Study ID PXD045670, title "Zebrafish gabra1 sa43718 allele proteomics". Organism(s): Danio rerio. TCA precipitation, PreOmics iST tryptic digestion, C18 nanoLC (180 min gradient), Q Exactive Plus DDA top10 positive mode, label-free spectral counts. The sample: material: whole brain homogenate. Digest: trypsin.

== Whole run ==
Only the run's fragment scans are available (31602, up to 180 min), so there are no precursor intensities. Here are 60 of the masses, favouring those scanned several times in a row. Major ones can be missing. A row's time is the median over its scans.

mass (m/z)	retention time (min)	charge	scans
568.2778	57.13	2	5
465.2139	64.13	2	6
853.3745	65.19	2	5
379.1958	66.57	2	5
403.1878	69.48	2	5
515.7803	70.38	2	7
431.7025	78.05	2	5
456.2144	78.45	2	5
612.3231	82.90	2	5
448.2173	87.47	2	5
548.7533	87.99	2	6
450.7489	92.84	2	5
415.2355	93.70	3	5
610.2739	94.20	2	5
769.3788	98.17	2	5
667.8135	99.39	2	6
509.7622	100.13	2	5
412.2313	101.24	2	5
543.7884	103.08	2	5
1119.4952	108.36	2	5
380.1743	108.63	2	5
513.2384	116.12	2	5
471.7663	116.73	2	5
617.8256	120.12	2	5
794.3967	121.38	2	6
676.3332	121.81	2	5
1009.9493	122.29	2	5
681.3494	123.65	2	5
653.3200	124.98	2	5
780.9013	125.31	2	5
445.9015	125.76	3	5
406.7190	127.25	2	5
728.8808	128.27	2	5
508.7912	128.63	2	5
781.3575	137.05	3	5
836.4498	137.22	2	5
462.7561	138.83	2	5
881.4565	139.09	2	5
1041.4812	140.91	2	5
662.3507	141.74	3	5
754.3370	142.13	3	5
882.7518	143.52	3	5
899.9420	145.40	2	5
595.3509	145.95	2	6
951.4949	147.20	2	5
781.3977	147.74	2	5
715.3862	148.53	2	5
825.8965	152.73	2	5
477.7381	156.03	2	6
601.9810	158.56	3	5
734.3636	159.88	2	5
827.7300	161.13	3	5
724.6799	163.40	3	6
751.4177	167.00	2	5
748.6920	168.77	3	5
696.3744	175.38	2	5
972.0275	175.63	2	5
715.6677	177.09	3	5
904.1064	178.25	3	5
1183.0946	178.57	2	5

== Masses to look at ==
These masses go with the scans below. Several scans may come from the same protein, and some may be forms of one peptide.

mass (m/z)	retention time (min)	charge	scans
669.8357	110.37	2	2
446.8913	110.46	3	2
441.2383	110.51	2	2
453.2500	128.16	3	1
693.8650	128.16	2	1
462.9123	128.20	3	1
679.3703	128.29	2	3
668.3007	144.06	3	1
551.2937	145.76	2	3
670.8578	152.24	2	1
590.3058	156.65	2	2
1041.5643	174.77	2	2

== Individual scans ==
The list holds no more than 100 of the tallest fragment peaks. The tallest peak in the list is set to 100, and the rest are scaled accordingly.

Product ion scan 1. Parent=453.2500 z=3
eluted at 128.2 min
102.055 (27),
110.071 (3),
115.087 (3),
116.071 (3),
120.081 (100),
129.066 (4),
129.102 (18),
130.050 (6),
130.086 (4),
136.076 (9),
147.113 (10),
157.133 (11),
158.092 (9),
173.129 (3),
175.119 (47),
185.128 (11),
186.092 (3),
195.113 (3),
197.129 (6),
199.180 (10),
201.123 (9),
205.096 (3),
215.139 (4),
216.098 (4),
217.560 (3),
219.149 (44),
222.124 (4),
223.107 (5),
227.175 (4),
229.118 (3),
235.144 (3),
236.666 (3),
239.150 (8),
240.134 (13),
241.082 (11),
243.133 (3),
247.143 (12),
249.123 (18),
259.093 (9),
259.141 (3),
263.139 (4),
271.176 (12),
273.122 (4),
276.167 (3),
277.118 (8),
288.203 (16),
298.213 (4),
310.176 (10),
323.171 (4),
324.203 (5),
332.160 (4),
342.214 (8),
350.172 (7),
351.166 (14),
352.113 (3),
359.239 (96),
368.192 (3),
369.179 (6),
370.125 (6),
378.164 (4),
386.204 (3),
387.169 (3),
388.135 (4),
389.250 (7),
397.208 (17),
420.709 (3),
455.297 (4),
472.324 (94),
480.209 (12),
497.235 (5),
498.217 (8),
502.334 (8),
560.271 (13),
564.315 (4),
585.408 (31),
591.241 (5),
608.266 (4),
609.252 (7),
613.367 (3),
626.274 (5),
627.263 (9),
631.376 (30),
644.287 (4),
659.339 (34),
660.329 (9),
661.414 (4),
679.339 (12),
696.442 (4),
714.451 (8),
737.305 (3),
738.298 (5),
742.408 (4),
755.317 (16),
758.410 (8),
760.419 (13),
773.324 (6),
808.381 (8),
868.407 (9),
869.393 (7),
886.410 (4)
Top hit: QKEEEELIALR (99%)
Identified fragments:
| m/z | ion |
|---|---|
| 175.119 | y1 |
| 288.203 | y2 |
| 359.239 | y3 |
| 472.324 | y4 |
| 236.666 | y4²⁺ |
| 585.408 | y5 |
| 714.451 | y6 |
| 386.204 | b3 |
| 644.287 | b5 |
| 773.324 | b6 |
| 387.169 | b6²⁺ |
| 886.410 | b7 |
| 158.092 | y1-NH3 |
| 271.176 | y2-NH3 |
| 342.214 | y3-NH3 |
| 455.297 | y4-NH3 |
| 696.442 | y6-H2O |
| 239.150 | b2-H2O |
| 240.134 | b2-NH3 |
| 120.081 | b2-H2O²⁺ |
| 368.192 | b3-H2O |
| 369.179 | b3-NH3 |
| 497.235 | b4-H2O |
| 498.217 | b4-NH3 |
| 249.123 | b4-H2O²⁺ |
| 626.274 | b5-H2O |
| 627.263 | b5-NH3 |
| 755.317 | b6-H2O |
| 378.164 | b6-H2O²⁺ |
| 868.407 | b7-H2O |
| 869.393 | b7-NH3 |
| 157.133 | int. IA-CO |
| 185.128 | int. IA |
| 199.180 | int. LI-CO |
| 215.139 | int. EL-CO |
| 227.175 | int. LI |
| 241.082 | int. EE-H2O |
| 243.133 | int. EL |
| 259.093 | int. EE |
| 298.213 | int. LIA |
| 370.125 | int. EEE-H2O |
| 388.135 | int. EEE |
| 102.055 | Imm-E |

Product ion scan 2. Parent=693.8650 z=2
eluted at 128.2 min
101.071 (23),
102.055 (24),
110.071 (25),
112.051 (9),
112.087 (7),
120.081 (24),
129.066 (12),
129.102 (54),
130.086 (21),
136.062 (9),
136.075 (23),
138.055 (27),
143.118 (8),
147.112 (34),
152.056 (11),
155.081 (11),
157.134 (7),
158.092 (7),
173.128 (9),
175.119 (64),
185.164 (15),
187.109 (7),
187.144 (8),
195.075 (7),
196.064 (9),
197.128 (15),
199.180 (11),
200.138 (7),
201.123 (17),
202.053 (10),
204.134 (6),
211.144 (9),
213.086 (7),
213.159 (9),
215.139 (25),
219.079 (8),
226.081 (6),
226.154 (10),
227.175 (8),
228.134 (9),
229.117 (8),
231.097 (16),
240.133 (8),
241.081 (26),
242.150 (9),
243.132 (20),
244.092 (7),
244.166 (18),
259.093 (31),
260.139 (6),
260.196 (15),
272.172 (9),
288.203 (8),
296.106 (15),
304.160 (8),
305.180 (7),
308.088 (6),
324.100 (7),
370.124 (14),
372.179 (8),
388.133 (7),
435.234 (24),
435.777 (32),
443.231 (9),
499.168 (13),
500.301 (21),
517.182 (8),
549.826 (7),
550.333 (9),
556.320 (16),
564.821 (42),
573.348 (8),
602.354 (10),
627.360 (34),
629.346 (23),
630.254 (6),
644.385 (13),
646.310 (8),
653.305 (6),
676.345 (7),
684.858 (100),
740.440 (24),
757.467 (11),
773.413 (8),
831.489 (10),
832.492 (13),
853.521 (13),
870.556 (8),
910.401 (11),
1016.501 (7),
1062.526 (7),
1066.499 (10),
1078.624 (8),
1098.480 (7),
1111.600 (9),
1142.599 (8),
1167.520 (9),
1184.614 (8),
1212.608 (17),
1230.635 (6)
Top hit: EEEELIALRER (99%)
Identified fragments:
| m/z | ion |
|---|---|
| 175.119 | y1 |
| 304.160 | y2 |
| 573.348 | y4 |
| 644.385 | y5 |
| 757.467 | y6 |
| 870.556 | y7 |
| 435.777 | y7²⁺ |
| 500.301 | y8²⁺ |
| 564.821 | y9²⁺ |
| 629.346 | y10²⁺ |
| 259.093 | b2 |
| 388.133 | b3 |
| 517.182 | b4 |
| 630.254 | b5 |
| 1212.608 | b10 |
| 158.092 | y1-NH3 |
| 443.231 | y3-NH3 |
| 556.320 | y4-NH3 |
| 627.360 | y5-NH3 |
| 740.440 | y6-NH3 |
| 853.521 | y7-NH3 |
| 1111.600 | y9-NH3 |
| 241.081 | b2-H2O |
| 370.124 | b3-H2O |
| 499.168 | b4-H2O |
| 102.055 | a1 |
| 231.097 | a2 |
| 1184.614 | a10 |
| 684.858 | prec-H2O²⁺ |
| 199.180 | int. LI-CO |
| 215.139 | int. EL-CO |
| 227.175 | int. LI |
| 243.132 | int. EL |
| 372.179 | int. EEL |
| 112.087 | Imm-R-NH3 |

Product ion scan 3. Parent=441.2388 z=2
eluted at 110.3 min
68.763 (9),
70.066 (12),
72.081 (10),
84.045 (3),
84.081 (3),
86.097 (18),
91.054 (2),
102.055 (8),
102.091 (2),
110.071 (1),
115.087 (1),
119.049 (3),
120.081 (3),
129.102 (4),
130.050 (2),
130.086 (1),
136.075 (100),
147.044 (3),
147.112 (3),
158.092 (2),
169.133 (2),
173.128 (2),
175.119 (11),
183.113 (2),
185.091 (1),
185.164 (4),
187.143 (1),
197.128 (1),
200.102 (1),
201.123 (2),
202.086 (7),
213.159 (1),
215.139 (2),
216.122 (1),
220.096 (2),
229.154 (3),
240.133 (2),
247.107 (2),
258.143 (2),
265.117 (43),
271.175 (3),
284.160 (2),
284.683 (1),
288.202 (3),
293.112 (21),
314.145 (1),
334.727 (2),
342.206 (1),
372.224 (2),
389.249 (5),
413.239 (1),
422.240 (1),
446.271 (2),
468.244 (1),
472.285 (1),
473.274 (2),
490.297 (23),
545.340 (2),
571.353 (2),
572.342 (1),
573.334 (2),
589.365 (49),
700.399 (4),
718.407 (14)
Top hit: YEVTTLR (99%)
Identified fragments:
| m/z | ion |
|---|---|
| 175.119 | y1 |
| 288.202 | y2 |
| 389.249 | y3 |
| 490.297 | y4 |
| 589.365 | y5 |
| 718.407 | y6 |
| 293.112 | b2 |
| 158.092 | y1-NH3 |
| 271.175 | y2-NH3 |
| 372.224 | y3-NH3 |
| 472.285 | y4-H2O |
| 473.274 | y4-NH3 |
| 571.353 | y5-H2O |
| 572.342 | y5-NH3 |
| 700.399 | y6-H2O |
| 265.117 | a2 |
| 173.128 | int. VT-CO |
| 183.113 | int. VT-H2O |
| 187.143 | int. TL-CO |
| 197.128 | int. TL-H2O |
| 201.123 | int. VT |
| 215.139 | int. TL |
| 72.081 | Imm-V |
| 84.045 | Imm-E-H2O |
| 86.097 | Imm-L/I |
| 102.055 | Imm-E |
| 136.075 | Imm-Y |

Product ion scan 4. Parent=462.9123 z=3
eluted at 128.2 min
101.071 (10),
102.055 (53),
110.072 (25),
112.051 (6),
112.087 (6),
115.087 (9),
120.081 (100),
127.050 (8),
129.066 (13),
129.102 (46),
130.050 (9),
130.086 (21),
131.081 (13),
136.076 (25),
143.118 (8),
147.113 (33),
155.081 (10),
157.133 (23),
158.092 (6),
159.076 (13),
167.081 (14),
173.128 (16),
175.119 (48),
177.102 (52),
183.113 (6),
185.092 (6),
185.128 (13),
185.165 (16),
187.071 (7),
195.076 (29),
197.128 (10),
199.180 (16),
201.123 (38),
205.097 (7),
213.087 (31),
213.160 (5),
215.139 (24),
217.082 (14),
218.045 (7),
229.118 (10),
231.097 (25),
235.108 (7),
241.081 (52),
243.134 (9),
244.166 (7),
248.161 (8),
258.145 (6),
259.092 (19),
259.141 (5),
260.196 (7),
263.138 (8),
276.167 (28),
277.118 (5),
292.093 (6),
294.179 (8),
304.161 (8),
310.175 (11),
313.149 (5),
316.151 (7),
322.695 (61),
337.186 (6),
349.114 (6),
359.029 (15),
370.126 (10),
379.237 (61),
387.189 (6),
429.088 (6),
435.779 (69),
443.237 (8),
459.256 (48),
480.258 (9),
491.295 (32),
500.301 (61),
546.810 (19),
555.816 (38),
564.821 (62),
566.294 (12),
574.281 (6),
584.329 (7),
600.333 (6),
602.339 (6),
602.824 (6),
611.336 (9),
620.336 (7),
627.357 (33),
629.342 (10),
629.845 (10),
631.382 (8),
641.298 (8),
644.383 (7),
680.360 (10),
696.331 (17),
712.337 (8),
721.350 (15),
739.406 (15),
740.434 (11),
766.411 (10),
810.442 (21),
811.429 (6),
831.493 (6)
The same neutral mass as scan 2, at another charge and at about the same time. Recurring here: that scan's b2, y1, y2, y5, y7²⁺, y8²⁺, y9²⁺ and y10²⁺.
Top hit: EEEELIALRER (99%)
Identified fragments:
| m/z | ion |
|---|---|
| 175.119 | y1 |
| 304.161 | y2 |
| 644.383 | y5 |
| 322.695 | y5²⁺ |
| 379.237 | y6²⁺ |
| 435.779 | y7²⁺ |
| 500.301 | y8²⁺ |
| 564.821 | y9²⁺ |
| 629.342 | y10²⁺ |
| 259.092 | b2 |
| 158.092 | y1-NH3 |
| 443.237 | y3-NH3 |
| 627.357 | y5-NH3 |
| 740.434 | y6-NH3 |
| 491.295 | y8-H2O²⁺ |
| 555.816 | y9-H2O²⁺ |
| 620.336 | y10-H2O²⁺ |
| 241.081 | b2-H2O |
| 370.126 | b3-H2O |
| 102.055 | a1 |
| 231.097 | a2 |
| 112.087 | Imm-R-NH3 |
| 629.845 | y10²⁺ isotope |

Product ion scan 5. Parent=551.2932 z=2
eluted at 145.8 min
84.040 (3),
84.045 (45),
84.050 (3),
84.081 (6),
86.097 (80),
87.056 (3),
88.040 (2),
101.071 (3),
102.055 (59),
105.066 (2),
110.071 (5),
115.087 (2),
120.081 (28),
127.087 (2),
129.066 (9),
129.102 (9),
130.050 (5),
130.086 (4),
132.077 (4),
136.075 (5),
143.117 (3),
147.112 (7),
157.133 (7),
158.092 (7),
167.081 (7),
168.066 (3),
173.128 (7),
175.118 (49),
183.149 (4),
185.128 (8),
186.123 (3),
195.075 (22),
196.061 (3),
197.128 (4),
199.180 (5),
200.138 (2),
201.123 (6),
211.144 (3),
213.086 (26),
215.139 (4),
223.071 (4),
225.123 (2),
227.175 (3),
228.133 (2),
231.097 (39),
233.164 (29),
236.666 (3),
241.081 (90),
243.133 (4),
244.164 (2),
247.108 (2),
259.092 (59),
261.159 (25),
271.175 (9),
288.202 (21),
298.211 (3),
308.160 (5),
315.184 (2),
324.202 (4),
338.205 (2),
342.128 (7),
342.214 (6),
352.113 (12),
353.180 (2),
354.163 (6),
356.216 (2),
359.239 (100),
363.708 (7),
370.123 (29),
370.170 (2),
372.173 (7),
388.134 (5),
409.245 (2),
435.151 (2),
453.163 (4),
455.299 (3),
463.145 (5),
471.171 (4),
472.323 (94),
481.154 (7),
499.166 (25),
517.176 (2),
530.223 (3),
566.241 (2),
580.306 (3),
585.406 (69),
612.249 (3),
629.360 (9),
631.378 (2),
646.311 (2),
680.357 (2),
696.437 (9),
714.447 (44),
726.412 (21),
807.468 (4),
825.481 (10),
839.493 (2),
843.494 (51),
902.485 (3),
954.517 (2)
Against scan 1, the neutral mass is about 256.16 Da lighter. Shared peaks include that scan's y1, y2, y3, y4, y4²⁺, y5 and y6. Shifted by that mass: scan 1's b5 to 388.134 (b3 here), b6 to 517.176 (b4 here).
Top hit: EEEELIALR (99%)
Identified fragments:
| m/z | ion |
|---|---|
| 175.118 | y1 |
| 288.202 | y2 |
| 359.239 | y3 |
| 472.323 | y4 |
| 236.666 | y4²⁺ |
| 585.406 | y5 |
| 714.447 | y6 |
| 843.494 | y7 |
| 259.092 | b2 |
| 388.134 | b3 |
| 517.176 | b4 |
| 158.092 | y1-NH3 |
| 271.175 | y2-NH3 |
| 342.214 | y3-NH3 |
| 455.299 | y4-NH3 |
| 696.437 | y6-H2O |
| 825.481 | y7-H2O |
| 954.517 | y8-H2O |
| 241.081 | b2-H2O |
| 370.123 | b3-H2O |
| 499.166 | b4-H2O |
| 612.249 | b5-H2O |
| 102.055 | a1 |
| 231.097 | a2 |
| 157.133 | int. IA-CO |
| 185.128 | int. IA |
| 199.180 | int. LI-CO |
| 215.139 | int. EL-CO |
| 225.123 | int. EL-H2O |
| 227.175 | int. LI |
| 243.133 | int. EL |
| 298.211 | int. LIA |
| 338.205 | int. ELI-H2O |
| 354.163 | int. EEL-H2O |
| 356.216 | int. ELI |
| 372.173 | int. EEL |
| 84.045 | Imm-E-H2O |
| 86.097 | Imm-L/I |

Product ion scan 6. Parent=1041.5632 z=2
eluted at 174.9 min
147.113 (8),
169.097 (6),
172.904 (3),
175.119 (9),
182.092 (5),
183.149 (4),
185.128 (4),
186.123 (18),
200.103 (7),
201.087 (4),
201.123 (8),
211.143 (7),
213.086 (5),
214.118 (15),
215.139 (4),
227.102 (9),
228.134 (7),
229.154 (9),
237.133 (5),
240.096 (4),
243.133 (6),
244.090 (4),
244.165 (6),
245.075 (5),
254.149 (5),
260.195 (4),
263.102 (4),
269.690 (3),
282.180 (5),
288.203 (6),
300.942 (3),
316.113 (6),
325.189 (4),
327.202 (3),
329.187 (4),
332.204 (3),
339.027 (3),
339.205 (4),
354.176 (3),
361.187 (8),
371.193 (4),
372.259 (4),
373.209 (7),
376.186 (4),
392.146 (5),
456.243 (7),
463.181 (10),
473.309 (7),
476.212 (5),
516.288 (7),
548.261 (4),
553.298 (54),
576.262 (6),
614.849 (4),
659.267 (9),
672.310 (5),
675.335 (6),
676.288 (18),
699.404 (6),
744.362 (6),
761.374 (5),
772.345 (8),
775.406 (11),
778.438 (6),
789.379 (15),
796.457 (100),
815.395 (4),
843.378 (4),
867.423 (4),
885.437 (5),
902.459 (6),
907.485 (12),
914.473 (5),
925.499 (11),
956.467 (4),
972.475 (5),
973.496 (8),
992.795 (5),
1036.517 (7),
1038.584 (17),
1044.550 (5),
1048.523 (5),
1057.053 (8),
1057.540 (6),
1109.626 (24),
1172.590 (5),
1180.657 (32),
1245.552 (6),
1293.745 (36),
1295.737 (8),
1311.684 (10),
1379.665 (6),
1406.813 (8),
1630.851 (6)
Top hit: NVFDEAILAALEPPETKPK (99%)
Identified fragments:
| m/z | ion |
|---|---|
| 147.113 | y1 |
| 244.165 | y2 |
| 372.259 | y3 |
| 473.309 | y4 |
| 699.404 | y6 |
| 796.457 | y7 |
| 925.499 | y8 |
| 1038.584 | y9 |
| 1109.626 | y10 |
| 1180.657 | y11 |
| 1293.745 | y12 |
| 1406.813 | y13 |
| 214.118 | b2 |
| 361.187 | b3 |
| 476.212 | b4 |
| 676.288 | b6 |
| 789.379 | b7 |
| 902.459 | b8 |
| 973.496 | b9 |
| 1044.550 | b10 |
| 778.438 | y7-H2O |
| 907.485 | y8-H2O |
| 659.267 | b6-NH3 |
| 772.345 | b7-NH3 |
| 885.437 | b8-NH3 |
| 956.467 | b9-NH3 |
| 186.123 | a2 |
| 185.128 | int. AI |
| 201.087 | int. EA |
| 215.139 | int. LE-CO |
| 227.102 | int. EP |
| 243.133 | int. LE |
| 245.075 | int. DE |
| 263.102 | int. FD |
| 316.113 | int. DEA |
| 327.202 | int. TKP |
| 392.146 | int. FDE |
| 456.243 | int. PETK |
| 463.181 | int. FDEA |
| 553.298 | int. PPETK |

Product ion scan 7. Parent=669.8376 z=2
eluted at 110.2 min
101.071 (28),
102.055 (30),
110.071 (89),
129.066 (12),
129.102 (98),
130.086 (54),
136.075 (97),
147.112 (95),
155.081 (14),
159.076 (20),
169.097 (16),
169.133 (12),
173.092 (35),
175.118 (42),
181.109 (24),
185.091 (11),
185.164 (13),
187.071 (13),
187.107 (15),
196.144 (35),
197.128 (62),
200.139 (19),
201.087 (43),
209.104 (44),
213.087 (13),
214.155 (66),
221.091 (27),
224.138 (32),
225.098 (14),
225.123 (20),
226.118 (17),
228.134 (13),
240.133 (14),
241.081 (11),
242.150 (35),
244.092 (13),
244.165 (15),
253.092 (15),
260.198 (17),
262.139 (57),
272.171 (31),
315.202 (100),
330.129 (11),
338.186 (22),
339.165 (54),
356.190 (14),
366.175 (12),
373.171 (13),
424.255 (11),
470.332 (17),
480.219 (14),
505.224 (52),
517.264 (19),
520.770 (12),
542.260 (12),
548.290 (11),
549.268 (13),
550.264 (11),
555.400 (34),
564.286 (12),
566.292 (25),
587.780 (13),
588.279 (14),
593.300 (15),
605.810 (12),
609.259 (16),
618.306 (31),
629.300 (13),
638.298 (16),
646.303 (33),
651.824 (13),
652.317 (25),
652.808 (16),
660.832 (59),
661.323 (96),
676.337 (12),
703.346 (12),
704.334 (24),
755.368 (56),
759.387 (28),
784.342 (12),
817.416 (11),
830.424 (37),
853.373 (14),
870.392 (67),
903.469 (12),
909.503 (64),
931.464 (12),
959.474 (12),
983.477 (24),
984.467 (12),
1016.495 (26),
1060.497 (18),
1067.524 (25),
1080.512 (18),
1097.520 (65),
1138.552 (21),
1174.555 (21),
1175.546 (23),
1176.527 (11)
Top hit: QLNIDHLNEDK (99%)
Identified fragments:
| m/z | ion |
|---|---|
| 147.112 | y1 |
| 262.139 | y2 |
| 505.224 | y4 |
| 618.306 | y5 |
| 755.368 | y6 |
| 870.392 | y7 |
| 983.477 | y8 |
| 1097.520 | y9 |
| 549.268 | y9²⁺ |
| 605.810 | y10²⁺ |
| 242.150 | b2 |
| 356.190 | b3 |
| 129.102 | y1-H2O |
| 130.086 | y1-NH3 |
| 373.171 | y3-H2O |
| 853.373 | y7-NH3 |
| 224.138 | b2-H2O |
| 225.123 | b2-NH3 |
| 339.165 | b3-NH3 |
| 566.292 | b5-H2O |
| 703.346 | b6-H2O |
| 704.334 | b6-NH3 |
| 817.416 | b7-NH3 |
| 931.464 | b8-NH3 |
| 1060.497 | b9-NH3 |
| 1174.555 | b10-H2O |
| 587.780 | b10-H2O²⁺ |
| 101.071 | a1 |
| 214.155 | a2 |
| 660.832 | prec-H2O²⁺ |
| 661.323 | prec-NH3²⁺ |
| 200.139 | int. LN-CO |
| 225.098 | int. DH-CO |
| 228.134 | int. LN |
| 244.092 | int. NE |
| 253.092 | int. DH |
| 366.175 | int. IDH |
| 480.219 | int. NIDH |
| 102.055 | Imm-E |
| 110.071 | Imm-H |
| 588.279 | b10-H2O²⁺ isotope |
Probably mixed in: YGTGEALESDPAK/2 at m/z 669.31, with b2 221.091, y3 315.202, y5 517.264, y6 646.303, y7 759.387, y8 830.424

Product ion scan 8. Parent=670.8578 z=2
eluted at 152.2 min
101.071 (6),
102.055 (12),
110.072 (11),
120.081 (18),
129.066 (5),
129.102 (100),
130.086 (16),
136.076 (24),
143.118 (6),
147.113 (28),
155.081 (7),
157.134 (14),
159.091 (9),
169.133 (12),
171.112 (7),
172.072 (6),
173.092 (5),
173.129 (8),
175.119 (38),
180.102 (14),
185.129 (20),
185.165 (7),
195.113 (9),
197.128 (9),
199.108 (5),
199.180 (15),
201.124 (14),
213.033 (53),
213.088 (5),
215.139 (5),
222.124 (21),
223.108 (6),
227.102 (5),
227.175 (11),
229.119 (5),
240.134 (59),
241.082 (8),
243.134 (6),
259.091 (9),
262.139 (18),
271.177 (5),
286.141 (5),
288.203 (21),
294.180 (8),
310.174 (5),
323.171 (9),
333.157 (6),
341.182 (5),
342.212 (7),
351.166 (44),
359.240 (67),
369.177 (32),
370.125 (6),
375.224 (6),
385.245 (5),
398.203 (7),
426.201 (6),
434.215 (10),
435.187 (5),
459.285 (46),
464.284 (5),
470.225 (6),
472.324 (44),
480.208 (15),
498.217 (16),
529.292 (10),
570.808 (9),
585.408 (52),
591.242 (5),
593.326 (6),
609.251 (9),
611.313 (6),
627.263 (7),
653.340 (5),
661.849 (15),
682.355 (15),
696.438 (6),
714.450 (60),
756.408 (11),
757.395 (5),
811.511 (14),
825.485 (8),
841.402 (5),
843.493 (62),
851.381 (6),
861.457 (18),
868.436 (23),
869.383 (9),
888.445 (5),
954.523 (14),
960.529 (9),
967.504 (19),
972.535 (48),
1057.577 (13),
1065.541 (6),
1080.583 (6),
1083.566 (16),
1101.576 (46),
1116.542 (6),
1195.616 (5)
Against scan 1, the neutral mass is about 17.03 Da lighter. Recurring here: that scan's y1, y2, y3, y4, y5 and y6. Moved by the same mass: scan 1's b3 to 369.177, b5 to 627.263, b7 to 869.383.
Top hit: (pyro)-QKEEEELIALR (99%)
Identified fragments:
| m/z | ion |
|---|---|
| 175.119 | y1 |
| 288.203 | y2 |
| 359.240 | y3 |
| 472.324 | y4 |
| 585.408 | y5 |
| 714.450 | y6 |
| 843.493 | y7 |
| 972.535 | y8 |
| 1101.576 | y9 |
| 240.134 | b2 |
| 369.177 | b3 |
| 498.217 | b4 |
| 627.263 | b5 |
| 869.383 | b7 |
| 271.177 | y2-NH3 |
| 342.212 | y3-NH3 |
| 696.438 | y6-H2O |
| 825.485 | y7-H2O |
| 954.523 | y8-H2O |
| 1083.566 | y9-H2O |
| 222.124 | b2-H2O |
| 223.108 | b2-NH3 |
| 351.166 | b3-H2O |
| 480.208 | b4-H2O |
| 609.251 | b5-H2O |
| 851.381 | b7-H2O |
| 341.182 | a3 |
| 470.225 | a4 |
| 661.849 | prec-H2O²⁺ |
| 157.134 | int. IA-CO |
| 185.129 | int. IA |
| 199.180 | int. LI-CO |
| 215.139 | int. EL-CO |
| 227.175 | int. LI |
| 241.082 | int. EE-H2O |
| 243.134 | int. EL |
| 259.091 | int. EE |
| 101.071 | Imm-Q |
| 102.055 | Imm-E |

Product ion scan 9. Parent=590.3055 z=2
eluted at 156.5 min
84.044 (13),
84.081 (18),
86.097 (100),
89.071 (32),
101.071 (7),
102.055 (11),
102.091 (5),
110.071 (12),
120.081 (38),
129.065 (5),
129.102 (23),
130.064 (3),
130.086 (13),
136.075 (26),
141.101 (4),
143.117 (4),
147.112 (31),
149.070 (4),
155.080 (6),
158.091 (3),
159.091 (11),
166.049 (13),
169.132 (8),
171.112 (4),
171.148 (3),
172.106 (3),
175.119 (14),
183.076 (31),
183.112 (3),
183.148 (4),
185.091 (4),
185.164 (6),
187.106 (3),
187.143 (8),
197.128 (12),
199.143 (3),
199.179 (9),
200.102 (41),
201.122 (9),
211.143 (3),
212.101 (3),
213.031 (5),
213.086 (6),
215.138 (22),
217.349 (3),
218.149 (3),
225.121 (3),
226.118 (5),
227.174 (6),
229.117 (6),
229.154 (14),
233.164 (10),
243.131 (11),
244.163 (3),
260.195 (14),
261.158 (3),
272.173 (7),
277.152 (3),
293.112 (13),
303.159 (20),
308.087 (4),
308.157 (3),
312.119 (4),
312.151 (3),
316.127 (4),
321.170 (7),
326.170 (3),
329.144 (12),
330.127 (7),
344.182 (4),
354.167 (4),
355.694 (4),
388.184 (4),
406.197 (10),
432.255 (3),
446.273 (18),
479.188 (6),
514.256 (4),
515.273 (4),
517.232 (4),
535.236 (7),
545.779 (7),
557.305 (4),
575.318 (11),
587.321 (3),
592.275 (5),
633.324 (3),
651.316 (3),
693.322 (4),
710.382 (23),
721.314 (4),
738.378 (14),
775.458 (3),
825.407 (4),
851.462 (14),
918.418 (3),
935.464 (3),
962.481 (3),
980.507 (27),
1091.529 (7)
Top hit: AQELYEWIK (99%)
Identified fragments:
| m/z | ion |
|---|---|
| 147.112 | y1 |
| 260.195 | y2 |
| 446.273 | y3 |
| 575.318 | y4 |
| 738.378 | y5 |
| 851.462 | y6 |
| 980.507 | y7 |
| 200.102 | b2 |
| 329.144 | b3 |
| 129.102 | y1-H2O |
| 130.086 | y1-NH3 |
| 557.305 | y4-H2O |
| 1091.529 | y8-NH3 |
| 545.779 | y8-H2O²⁺ |
| 183.076 | b2-NH3 |
| 312.119 | b3-NH3 |
| 172.106 | a2 |
| 215.138 | int. EL-CO |
| 225.121 | int. EL-H2O |
| 243.131 | int. EL |
| 277.152 | int. LY |
| 293.112 | int. YE |
| 316.127 | int. EW |
| 388.184 | int. ELY-H2O |
| 406.197 | int. ELY |
| 479.188 | int. YEW |
| 535.236 | int. ELYE |
| 592.275 | int. LYEW |
| 84.044 | Imm-E-H2O |
| 84.081 | Imm-K-NH3 |
| 86.097 | Imm-L/I |
| 101.071 | Imm-Q |
| 102.055 | Imm-E |
| 136.075 | Imm-Y |
| 159.091 | Imm-W |

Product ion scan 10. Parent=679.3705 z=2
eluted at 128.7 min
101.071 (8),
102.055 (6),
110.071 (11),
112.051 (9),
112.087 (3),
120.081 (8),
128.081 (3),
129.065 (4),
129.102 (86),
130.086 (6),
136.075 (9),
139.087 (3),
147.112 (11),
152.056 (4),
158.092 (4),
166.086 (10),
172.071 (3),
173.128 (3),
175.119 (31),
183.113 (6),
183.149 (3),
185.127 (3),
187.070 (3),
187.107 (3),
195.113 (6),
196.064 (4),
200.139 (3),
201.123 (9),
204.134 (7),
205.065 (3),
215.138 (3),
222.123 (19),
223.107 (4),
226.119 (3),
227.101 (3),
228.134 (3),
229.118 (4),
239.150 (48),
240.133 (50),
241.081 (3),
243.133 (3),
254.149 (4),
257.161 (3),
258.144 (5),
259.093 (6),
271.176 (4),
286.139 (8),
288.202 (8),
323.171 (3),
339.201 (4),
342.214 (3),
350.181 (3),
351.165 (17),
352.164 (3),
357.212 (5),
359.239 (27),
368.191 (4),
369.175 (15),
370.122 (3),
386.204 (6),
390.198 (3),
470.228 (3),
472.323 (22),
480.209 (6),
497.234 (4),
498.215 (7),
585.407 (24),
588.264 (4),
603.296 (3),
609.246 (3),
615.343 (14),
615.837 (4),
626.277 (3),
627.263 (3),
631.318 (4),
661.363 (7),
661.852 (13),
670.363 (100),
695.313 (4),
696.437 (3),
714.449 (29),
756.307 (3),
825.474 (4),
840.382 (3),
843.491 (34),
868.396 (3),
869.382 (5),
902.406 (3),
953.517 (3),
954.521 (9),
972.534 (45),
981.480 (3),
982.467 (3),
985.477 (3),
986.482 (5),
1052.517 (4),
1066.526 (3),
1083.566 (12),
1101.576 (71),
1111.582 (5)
The same neutral mass as scan 1, at another charge. Shared peaks include scan 1's b3, y1, y2, y3, y4, y5 and y6.
Top hit: QKEEEELIALR (99%)
Identified fragments:
| m/z | ion |
|---|---|
| 175.119 | y1 |
| 288.202 | y2 |
| 359.239 | y3 |
| 472.323 | y4 |
| 585.407 | y5 |
| 714.449 | y6 |
| 843.491 | y7 |
| 972.534 | y8 |
| 1101.576 | y9 |
| 615.343 | y10²⁺ |
| 257.161 | b2 |
| 386.204 | b3 |
| 158.092 | y1-NH3 |
| 271.176 | y2-NH3 |
| 342.214 | y3-NH3 |
| 696.437 | y6-H2O |
| 825.474 | y7-H2O |
| 954.521 | y8-H2O |
| 1083.566 | y9-H2O |
| 239.150 | b2-H2O |
| 240.133 | b2-NH3 |
| 368.191 | b3-H2O |
| 369.175 | b3-NH3 |
| 497.234 | b4-H2O |
| 498.215 | b4-NH3 |
| 626.277 | b5-H2O |
| 627.263 | b5-NH3 |
| 756.307 | b6-NH3 |
| 868.396 | b7-H2O |
| 869.382 | b7-NH3 |
| 981.480 | b8-H2O |
| 982.467 | b8-NH3 |
| 1052.517 | b9-H2O |
| 101.071 | a1 |
| 670.363 | prec-H2O²⁺ |
| 185.127 | int. IA |
| 215.138 | int. EL-CO |
| 241.081 | int. EE-H2O |
| 243.133 | int. EL |
| 258.144 | int. KE |
| 259.093 | int. EE |
| 102.055 | Imm-E |
| 112.087 | Imm-R-NH3 |

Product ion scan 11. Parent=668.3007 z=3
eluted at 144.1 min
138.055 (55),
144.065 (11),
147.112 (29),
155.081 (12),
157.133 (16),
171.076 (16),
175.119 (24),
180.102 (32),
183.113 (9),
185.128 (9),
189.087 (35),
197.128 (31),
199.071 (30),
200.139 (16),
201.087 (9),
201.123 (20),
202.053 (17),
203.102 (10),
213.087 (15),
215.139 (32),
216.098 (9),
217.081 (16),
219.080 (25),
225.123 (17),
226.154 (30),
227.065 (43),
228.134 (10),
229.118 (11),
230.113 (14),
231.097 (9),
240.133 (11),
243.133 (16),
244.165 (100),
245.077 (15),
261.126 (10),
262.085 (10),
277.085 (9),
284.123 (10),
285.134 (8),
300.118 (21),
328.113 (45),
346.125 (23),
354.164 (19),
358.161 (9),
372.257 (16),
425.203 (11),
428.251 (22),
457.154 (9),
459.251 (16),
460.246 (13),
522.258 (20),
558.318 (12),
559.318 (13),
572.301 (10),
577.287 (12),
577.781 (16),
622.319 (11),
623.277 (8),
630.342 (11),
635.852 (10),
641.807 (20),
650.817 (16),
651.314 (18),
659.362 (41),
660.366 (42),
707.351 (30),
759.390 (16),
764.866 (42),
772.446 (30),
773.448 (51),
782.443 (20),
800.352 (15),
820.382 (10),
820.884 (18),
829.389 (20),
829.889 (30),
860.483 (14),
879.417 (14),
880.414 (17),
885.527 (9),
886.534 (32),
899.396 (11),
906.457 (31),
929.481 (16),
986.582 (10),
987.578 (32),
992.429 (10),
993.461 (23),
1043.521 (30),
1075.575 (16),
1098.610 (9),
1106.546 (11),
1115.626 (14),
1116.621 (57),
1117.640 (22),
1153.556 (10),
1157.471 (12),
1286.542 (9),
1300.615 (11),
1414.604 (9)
Top hit: (ac)-SDTEDIEQHFEEEKPK (99%)
Identified fragments:
| m/z | ion |
|---|---|
| 147.112 | y1 |
| 244.165 | y2 |
| 372.257 | y3 |
| 630.342 | y5 |
| 759.390 | y6 |
| 906.457 | y7 |
| 1043.521 | y8 |
| 522.258 | y8²⁺ |
| 1300.615 | y10 |
| 650.817 | y10²⁺ |
| 707.351 | y11²⁺ |
| 764.866 | y12²⁺ |
| 829.389 | y13²⁺ |
| 245.077 | b2 |
| 346.125 | b3 |
| 226.154 | y2-H2O |
| 1153.556 | y9-H2O |
| 577.287 | y9-H2O²⁺ |
| 577.781 | y9-NH3²⁺ |
| 641.807 | y10-H2O²⁺ |
| 820.382 | y13-H2O²⁺ |
| 820.884 | y13-NH3²⁺ |
| 227.065 | b2-H2O |
| 328.113 | b3-H2O |
| 457.154 | b4-H2O |
| 217.081 | a2 |
| 358.161 | int. EDI |
| 651.314 | y10²⁺ isotope |
| 829.889 | y13²⁺ isotope |
Probably mixed in: AM(ox)ETLITVFHR/2 at m/z 667.35, with y1 175.119, b2 219.080, y4 558.318, y5 659.362, y6 772.446, y7 885.527, y8 986.582, y9 1115.626

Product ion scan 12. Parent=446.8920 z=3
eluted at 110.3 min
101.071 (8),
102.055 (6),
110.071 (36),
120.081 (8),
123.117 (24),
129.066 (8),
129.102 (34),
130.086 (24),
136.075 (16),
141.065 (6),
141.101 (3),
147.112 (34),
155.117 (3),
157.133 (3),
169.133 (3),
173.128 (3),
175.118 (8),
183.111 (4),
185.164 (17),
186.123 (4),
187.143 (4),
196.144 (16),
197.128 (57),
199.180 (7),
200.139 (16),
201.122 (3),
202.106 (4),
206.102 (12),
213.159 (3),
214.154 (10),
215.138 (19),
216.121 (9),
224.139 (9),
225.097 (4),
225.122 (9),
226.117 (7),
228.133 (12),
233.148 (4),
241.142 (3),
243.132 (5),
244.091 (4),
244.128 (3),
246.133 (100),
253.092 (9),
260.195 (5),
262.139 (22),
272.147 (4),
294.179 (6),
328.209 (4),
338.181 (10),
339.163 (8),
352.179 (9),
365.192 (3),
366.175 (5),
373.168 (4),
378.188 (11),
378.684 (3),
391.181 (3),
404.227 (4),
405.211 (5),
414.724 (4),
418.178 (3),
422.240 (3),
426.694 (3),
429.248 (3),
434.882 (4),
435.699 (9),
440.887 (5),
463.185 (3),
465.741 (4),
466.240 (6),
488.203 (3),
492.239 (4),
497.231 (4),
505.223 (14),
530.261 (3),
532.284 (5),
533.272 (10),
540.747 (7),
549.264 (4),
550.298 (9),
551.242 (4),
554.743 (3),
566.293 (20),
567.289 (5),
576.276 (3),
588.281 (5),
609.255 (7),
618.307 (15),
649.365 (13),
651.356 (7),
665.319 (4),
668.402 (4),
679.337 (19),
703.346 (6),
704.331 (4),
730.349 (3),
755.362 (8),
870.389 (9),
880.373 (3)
Same neutral mass as scan 7, at another charge and at about the same time. The peaks in common include that scan's y1, y2, y4, y5, y6, y7 and y9²⁺.
Top hit: QLNIDHLNEDK (99%)
Identified fragments:
| m/z | ion |
|---|---|
| 147.112 | y1 |
| 262.139 | y2 |
| 391.181 | y3 |
| 505.223 | y4 |
| 618.307 | y5 |
| 755.362 | y6 |
| 378.188 | y6²⁺ |
| 870.389 | y7 |
| 435.699 | y7²⁺ |
| 492.239 | y8²⁺ |
| 549.264 | y9²⁺ |
| 129.102 | y1-H2O |
| 130.086 | y1-NH3 |
| 244.128 | y2-H2O |
| 373.168 | y3-H2O |
| 488.203 | y4-NH3 |
| 426.694 | y7-H2O²⁺ |
| 540.747 | y9-NH3²⁺ |
| 224.139 | b2-H2O |
| 225.122 | b2-NH3 |
| 338.181 | b3-H2O |
| 339.163 | b3-NH3 |
| 566.293 | b5-H2O |
| 703.346 | b6-H2O |
| 704.331 | b6-NH3 |
| 352.179 | b6-H2O²⁺ |
| 465.741 | b8-H2O²⁺ |
| 466.240 | b8-NH3²⁺ |
| 530.261 | b9-H2O²⁺ |
| 101.071 | a1 |
| 214.154 | a2 |
| 440.887 | prec-H2O³⁺ |
| 365.192 | int. HLN |
| 366.175 | int. IDH |
| 102.055 | Imm-E |
| 110.071 | Imm-H |

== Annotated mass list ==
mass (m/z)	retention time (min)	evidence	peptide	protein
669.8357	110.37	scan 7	QLNIDHLNEDK	tnnt3a
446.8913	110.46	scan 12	QLNIDHLNEDK	tnnt3a
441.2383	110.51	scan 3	YEVTTLR	tnnt3a
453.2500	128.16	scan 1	QKEEEELIALR	tnnt3a
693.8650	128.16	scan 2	EEEELIALRER	tnnt3a
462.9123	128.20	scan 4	EEEELIALRER	tnnt3a
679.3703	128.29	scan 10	QKEEEELIALR	tnnt3a
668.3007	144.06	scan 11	(ac)-SDTEDIEQHFEEEKPK	tnnt3a
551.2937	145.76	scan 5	EEEELIALR	tnnt3a
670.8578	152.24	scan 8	(pyro)-QKEEEELIALR	tnnt3a
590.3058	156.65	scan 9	AQELYEWIK	tnnt3a
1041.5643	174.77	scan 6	NVFDEAILAALEPPETKPK	cdc42l

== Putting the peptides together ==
- Scans 1, 2, 3, 4, 5, 7, 8, 9, 10, 11 and 12: 7 peptides of Troponin T type 3a (Skeletal, fast) isoform X1 (tnnt3a, A0AC58IVY9). These scans cover residues 54-69, 112-124, 215-225, 230-238 and 256-262 of its 282 residues.